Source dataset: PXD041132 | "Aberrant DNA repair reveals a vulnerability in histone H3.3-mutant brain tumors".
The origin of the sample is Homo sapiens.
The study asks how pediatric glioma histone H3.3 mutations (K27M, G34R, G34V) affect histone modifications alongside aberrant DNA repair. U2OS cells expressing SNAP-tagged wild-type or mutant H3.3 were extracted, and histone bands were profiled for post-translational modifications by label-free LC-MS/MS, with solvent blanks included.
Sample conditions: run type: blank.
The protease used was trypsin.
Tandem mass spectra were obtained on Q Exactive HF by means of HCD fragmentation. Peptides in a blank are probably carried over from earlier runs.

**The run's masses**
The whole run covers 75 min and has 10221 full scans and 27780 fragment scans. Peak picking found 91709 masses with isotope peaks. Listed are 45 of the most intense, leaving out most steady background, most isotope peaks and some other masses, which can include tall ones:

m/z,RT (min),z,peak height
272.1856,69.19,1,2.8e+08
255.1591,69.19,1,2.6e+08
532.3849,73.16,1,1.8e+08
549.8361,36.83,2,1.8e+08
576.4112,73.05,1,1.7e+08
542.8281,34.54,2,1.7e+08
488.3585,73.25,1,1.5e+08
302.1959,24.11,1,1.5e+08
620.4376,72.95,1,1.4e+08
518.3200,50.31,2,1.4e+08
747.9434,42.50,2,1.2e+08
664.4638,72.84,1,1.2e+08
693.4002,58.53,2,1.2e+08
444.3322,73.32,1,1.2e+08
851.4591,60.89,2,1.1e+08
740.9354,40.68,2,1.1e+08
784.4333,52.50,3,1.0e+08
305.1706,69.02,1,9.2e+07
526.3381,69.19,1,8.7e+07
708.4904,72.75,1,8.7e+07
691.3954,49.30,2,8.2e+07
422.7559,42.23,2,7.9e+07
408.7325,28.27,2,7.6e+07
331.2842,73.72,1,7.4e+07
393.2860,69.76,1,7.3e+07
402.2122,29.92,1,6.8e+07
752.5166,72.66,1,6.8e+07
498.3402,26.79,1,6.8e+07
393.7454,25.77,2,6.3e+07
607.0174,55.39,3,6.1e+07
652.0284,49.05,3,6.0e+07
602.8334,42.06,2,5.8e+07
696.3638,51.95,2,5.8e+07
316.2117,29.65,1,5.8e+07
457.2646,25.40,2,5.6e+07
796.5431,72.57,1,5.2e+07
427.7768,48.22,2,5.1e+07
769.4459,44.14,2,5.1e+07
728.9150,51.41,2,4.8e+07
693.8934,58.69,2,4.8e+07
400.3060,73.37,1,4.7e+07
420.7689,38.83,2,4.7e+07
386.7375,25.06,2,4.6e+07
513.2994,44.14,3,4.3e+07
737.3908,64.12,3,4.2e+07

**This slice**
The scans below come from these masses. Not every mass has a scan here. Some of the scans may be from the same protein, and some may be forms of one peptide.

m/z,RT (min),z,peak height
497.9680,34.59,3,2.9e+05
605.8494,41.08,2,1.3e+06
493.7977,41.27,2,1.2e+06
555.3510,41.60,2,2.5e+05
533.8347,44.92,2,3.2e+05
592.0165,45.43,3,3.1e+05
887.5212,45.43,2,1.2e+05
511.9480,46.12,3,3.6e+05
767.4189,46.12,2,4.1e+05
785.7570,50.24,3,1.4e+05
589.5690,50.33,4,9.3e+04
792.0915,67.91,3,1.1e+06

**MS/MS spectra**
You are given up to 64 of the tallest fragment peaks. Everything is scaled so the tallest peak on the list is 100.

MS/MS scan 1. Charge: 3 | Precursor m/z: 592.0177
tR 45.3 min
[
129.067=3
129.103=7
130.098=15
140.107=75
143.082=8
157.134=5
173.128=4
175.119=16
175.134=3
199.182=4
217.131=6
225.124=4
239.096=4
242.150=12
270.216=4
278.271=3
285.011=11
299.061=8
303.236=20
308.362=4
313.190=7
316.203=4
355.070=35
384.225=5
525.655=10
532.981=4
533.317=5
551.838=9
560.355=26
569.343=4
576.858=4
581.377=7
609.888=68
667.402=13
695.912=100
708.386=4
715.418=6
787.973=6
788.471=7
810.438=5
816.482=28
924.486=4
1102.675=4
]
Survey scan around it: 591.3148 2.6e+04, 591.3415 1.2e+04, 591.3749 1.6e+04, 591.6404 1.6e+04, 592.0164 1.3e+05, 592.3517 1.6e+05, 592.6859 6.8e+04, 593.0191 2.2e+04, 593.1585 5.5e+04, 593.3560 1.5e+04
Ions assigned: y1 = 175.119 | y5 = 581.377 | y9++ = 560.355 | y10++ = 609.888 | y11++ = 667.402 | y12++ = 695.912 | y13++ = 787.973 | y13+++ = 525.655 | y14++ = 816.482 | b2 = 143.082 | b4 = 384.225 | y9-NH3 = 1102.675 | y9-NH3++ = 551.838 | int. AG = 129.067 | int. GK(+56.03) = 242.150 | int. AGK(+56.03) = 313.190 | y13++ isotope = 788.471
Best candidate: AAGK(+56.03)GDVPTK(+56.03)RPPVLR [90%]
From: Large ribosomal subunit protein eL8 (RPL7A, P62424)

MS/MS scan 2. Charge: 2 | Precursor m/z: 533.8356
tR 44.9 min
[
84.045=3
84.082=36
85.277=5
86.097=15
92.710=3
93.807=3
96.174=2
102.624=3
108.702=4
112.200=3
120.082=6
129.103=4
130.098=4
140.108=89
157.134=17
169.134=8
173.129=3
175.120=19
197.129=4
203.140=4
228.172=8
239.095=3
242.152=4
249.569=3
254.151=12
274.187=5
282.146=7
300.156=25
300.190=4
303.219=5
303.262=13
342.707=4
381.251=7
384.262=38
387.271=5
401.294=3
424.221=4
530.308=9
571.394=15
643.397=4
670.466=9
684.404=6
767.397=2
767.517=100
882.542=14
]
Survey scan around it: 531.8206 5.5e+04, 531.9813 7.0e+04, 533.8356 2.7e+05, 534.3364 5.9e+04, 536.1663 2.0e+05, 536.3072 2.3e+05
Ions assigned: y1 = 175.120 | y2 = 274.187 | y3 = 387.271 | y4 = 571.394 | y5 = 670.466 | y6 = 767.517 | y6++ = 384.262 | y7 = 882.542 | b2 = 300.156 | b2-H2O = 282.146 | a1 = 157.134 | int. PV-CO = 169.134 | int. PV = 197.129 | int. PVK(+56.03) = 381.251 | immonium L/I = 86.097
Best candidate: K(+56.03)DPVK(+56.03)IVR [85%]; (+56.03)-KDPVK(+56.03)IVR [5%]
Same sequence; the site is what is uncertain.
From: Malignant T-cell-amplified sequence 1 (MCTS1, Q9ULC4) (or a close relative)

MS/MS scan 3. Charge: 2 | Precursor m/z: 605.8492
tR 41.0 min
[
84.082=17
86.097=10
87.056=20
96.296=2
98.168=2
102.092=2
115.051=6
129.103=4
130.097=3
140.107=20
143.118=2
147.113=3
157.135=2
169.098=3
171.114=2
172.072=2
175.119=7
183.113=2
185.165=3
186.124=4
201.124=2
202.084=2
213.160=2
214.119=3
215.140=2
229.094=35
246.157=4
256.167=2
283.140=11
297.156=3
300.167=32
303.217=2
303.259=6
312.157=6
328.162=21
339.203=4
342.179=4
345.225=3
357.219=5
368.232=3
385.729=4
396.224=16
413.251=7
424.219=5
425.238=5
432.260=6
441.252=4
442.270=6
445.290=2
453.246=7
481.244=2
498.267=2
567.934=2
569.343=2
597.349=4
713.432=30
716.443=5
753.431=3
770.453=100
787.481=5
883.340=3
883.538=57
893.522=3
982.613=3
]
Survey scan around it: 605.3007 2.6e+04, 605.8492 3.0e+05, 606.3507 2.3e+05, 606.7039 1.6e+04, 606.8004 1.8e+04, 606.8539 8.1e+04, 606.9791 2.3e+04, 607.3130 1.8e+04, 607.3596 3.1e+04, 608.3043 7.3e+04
Ions assigned: y1 = 175.119 | y2 = 246.157 | y3 = 345.225 | y4 = 432.260 | y6 = 713.432 | y6++ = 357.219 | y7 = 770.453 | y7++ = 385.729 | y8 = 883.538 | y8++ = 442.270 | y9 = 982.613 | b2 = 115.051 | b3 = 229.094 | b4 = 328.162 | b5 = 441.252 | b6 = 498.267 | y7-NH3 = 753.431 | b5-NH3 = 424.219 | b6-NH3 = 481.244 | a2 = 87.056 | a4 = 300.167 | a5 = 413.251 | int. LG-CO = 143.118 | int. LG = 171.114 | int. GN = 172.072 | int. VL-CO = 185.165 | int. NV-CO = 186.124 | int. VL = 213.160 | int. NV = 214.119 | int. GPK(+56.03) = 339.203 | immonium L/I = 86.097
Best candidate: GGNVLGPK(+56.03)SVAR [90%]
From: Large ribosomal subunit protein eL8 (RPL7A, P62424)

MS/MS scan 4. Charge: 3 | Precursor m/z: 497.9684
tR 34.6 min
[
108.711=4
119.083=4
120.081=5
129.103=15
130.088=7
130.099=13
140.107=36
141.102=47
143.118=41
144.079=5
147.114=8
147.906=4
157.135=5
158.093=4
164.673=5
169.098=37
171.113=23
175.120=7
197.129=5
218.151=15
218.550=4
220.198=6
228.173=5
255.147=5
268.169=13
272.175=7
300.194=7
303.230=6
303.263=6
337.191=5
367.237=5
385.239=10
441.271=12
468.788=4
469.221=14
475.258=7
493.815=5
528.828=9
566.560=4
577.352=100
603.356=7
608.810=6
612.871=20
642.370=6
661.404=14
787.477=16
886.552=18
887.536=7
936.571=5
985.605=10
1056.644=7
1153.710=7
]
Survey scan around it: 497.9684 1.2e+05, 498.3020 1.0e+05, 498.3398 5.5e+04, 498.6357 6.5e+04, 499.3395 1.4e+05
Ions assigned: y1 = 147.114 | y2 = 218.151 | y4 = 475.258 | y5 = 603.356 | y6 = 787.477 | y7 = 886.552 | y8 = 985.605 | y9 = 1056.644 | y9++ = 528.828 | y10 = 1153.710 | y10++ = 577.352 | y11++ = 612.871 | y12++ = 661.404 | y12+++ = 441.271 | b2 = 171.113 | b3 = 268.169 | y1-H2O = 129.103 | y1-NH3 = 130.088 | y6-H2O++ = 385.239 | a2 = 143.118 | int. AP-CO = 141.102 | int. AP = 169.098 | int. APAP = 337.191 | int. PAVV = 367.237
Best candidate: VAPAPAVVK(+56.03)KQEAK [80%]; VAPAPAVVKK(+56.03)QEAK [5%]
Same sequence; the site is what is uncertain.
From: Large ribosomal subunit protein eL8 (RPL7A, P62424)

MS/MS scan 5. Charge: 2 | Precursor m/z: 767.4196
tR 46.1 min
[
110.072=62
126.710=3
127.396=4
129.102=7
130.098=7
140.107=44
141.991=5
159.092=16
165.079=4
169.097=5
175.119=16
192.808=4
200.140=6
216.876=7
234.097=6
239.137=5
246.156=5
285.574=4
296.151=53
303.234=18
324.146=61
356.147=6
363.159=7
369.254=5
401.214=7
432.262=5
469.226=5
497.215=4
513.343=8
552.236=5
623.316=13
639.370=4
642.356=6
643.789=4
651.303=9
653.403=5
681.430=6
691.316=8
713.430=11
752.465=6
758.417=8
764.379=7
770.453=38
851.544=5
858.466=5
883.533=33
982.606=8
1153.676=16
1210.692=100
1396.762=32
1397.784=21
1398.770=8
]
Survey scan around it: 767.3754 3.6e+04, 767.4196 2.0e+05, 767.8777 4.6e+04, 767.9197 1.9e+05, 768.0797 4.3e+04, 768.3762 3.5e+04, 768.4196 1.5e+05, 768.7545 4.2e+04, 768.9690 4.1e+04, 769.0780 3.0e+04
Compared with scan 3, this peptide measures about 323.14 Da heavier. Shared peaks include that scan's y1, y2, y4, y6, y7, y8 and y9. Shifted by that mass: scan 3's b3 to 552.236 (b5 here), b4 to 651.303 (b6 here), b5 to 764.379 (b7 here).
Ions assigned: y1 = 175.119 | y2 = 246.156 | y4 = 432.262 | y6 = 713.430 | y7 = 770.453 | y8 = 883.533 | y9 = 982.606 | y11 = 1153.676 | y12 = 1210.692 | y13 = 1396.762 | b2 = 324.146 | b5 = 552.236 | b6 = 651.303 | b7 = 764.379 | b3-H2O = 363.159 | a2 = 296.151 | p-H2O++ = 758.417 | immonium H = 110.072 | immonium W = 159.092
Best candidate: HWGGNVLGPK(+56.03)SVAR [90%]
From: Large ribosomal subunit protein eL8 (RPL7A, P62424)

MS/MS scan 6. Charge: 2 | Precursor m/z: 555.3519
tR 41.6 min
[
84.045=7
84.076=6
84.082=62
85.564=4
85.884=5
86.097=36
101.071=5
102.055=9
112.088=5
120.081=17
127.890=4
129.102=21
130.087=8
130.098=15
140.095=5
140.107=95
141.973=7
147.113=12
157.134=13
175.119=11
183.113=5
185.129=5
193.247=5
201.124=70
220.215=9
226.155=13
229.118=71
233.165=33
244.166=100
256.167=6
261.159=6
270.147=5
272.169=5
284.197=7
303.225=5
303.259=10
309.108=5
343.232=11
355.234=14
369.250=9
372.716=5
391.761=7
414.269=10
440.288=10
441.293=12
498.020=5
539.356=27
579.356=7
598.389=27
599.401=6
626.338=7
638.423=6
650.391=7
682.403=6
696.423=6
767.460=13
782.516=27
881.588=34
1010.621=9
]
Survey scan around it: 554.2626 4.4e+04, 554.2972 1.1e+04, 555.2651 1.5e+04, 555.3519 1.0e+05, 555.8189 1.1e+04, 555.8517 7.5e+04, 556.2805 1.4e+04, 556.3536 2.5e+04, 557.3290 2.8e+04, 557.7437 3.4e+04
Ions assigned: y1 = 147.113 | y2 = 244.166 | y3 = 343.232 | y4 = 414.269 | y5 = 598.389 | y6 = 782.516 | y6++ = 391.761 | y7 = 881.588 | y7++ = 441.293 | y8 = 1010.621 | b2 = 229.118 | b5 = 696.423 | b6 = 767.460 | y1-H2O = 129.102 | y1-NH3 = 130.087 | y2-H2O = 226.155 | a2 = 201.124 | int. K(+56.03)A = 256.167 | int. VK(+56.03) = 284.197 | int. K(+56.03)AV = 355.234 | int. K(+56.03)K(+56.03) = 369.250 | int. K(+56.03)K(+56.03)A = 440.288 | int. VK(+56.03)K(+56.03)A = 539.356 | immonium E-H2O = 84.045 | immonium K-NH3 = 84.082 | immonium E = 102.055
Best candidate: VEVK(+56.03)K(+56.03)AVPK [90%]
From: Heterogeneous nuclear ribonucleoprotein A0 (HNRNPA0, Q13151)

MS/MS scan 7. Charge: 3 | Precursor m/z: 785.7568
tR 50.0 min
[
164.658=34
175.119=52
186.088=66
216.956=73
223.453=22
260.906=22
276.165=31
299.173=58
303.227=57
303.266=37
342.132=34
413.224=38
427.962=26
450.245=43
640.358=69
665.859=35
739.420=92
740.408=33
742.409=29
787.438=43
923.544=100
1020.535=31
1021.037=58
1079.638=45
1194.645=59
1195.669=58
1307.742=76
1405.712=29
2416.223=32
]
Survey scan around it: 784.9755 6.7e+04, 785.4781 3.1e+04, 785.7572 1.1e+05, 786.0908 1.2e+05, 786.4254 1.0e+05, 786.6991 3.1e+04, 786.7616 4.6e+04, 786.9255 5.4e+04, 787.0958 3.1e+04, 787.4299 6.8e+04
Ions assigned: y1 = 175.119 | y2 = 276.165 | y3 = 413.224 | y5 = 640.358 | y6 = 739.420 | y7 = 923.544 | y9 = 1079.638 | y10 = 1194.645 | y11 = 1307.742 | b2 = 186.088 | b3 = 299.173 | y17-NH3++ = 1020.535 | y17-NH3++ isotope = 1021.037
Best candidate: NALQQENHIIDGVK(+56.03)VQVHTR [90%]
From: SRA stem-loop-interacting RNA-binding protein, mitochondrial (SLIRP, Q9GZT3)

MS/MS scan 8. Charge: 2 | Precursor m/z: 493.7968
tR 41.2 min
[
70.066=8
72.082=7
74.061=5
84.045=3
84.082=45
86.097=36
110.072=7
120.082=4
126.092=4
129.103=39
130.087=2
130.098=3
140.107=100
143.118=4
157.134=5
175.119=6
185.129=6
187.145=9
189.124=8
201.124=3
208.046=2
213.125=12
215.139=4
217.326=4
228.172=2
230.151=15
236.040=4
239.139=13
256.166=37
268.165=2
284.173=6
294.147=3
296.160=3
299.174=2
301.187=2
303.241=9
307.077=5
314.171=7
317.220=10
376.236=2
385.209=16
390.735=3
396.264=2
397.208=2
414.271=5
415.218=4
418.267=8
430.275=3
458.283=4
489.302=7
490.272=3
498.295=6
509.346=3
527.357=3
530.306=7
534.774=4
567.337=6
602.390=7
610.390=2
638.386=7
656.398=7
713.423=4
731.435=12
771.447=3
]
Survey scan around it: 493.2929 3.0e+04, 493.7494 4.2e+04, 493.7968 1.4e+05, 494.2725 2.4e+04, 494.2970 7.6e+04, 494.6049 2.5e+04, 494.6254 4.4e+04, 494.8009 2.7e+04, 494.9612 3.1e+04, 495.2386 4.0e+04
Ions assigned: y2 = 189.124 | y3 = 317.220 | y4 = 418.267 | y5 = 489.302 | y6 = 602.390 | y7 = 731.435 | y8++ = 458.283 | b2 = 256.166 | b3 = 385.209 | b4 = 498.295 | y4-NH3++ = 201.124 | y7-H2O = 713.423 | b2-NH3 = 239.139 | b7-H2O++ = 390.735 | a2 = 228.172 | int. ELA-H2O = 296.160 | int. ATK = 301.187 | int. ELA = 314.171 | int. LATK = 414.271 | int. ELAT = 415.218 | immonium T = 74.061 | immonium E-H2O = 84.045 | immonium K-NH3 = 84.082 | immonium L/I = 86.097
Best candidate: AK(+56.03)ELATKLG [90%]
From: Large ribosomal subunit protein eL8 (RPL7A, P62424)

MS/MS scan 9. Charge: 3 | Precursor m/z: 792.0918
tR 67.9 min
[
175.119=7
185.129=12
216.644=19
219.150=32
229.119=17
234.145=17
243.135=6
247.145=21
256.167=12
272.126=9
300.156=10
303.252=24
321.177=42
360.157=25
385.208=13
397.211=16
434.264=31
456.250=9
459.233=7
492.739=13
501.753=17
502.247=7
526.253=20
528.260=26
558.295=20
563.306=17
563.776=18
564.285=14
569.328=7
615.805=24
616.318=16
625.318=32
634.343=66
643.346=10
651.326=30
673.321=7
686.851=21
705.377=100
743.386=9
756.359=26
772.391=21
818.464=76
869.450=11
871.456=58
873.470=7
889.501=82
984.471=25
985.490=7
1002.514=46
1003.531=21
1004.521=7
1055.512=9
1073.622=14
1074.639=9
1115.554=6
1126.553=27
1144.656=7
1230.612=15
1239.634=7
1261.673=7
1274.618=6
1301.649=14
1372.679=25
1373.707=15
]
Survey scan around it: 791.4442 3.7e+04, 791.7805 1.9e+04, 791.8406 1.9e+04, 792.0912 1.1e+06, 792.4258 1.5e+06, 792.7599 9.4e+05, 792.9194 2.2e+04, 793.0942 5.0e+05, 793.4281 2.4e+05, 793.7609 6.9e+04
Ions assigned: -
Best candidate: not identified

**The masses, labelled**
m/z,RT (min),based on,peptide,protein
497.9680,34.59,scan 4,VAPAPAVVK(+56.03)KQEAK (site uncertain),RPL7A
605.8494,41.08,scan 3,GGNVLGPK(+56.03)SVAR,RPL7A
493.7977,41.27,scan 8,AK(+56.03)ELATKLG,RPL7A
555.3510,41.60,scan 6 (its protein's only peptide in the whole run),VEVK(+56.03)K(+56.03)AVPK,HNRNPA0 (rests on one peptide)
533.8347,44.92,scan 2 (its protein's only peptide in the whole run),K(+56.03)DPVK(+56.03)IVR (site uncertain),MCTS1 (or a close relative) (rests on one peptide)
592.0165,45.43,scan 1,AAGK(+56.03)GDVPTK(+56.03)RPPVLR,RPL7A
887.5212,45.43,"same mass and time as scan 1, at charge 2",AAGK(+56.03)GDVPTK(+56.03)RPPVLR,RPL7A
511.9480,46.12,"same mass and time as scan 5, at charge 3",HWGGNVLGPK(+56.03)SVAR,RPL7A
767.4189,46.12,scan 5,HWGGNVLGPK(+56.03)SVAR,RPL7A
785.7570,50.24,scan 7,NALQQENHIIDGVK(+56.03)VQVHTR,SLIRP
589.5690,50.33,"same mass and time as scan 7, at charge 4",NALQQENHIIDGVK(+56.03)VQVHTR,SLIRP
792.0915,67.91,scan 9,not assigned,-

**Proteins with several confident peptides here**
- Scans 1, 3, 4, 5 and 8: 5 peptides of Large ribosomal subunit protein eL8 (RPL7A, P62424). These scans cover residues 12-25, 122-137, 236-249 and 258-266 of its 266 residues.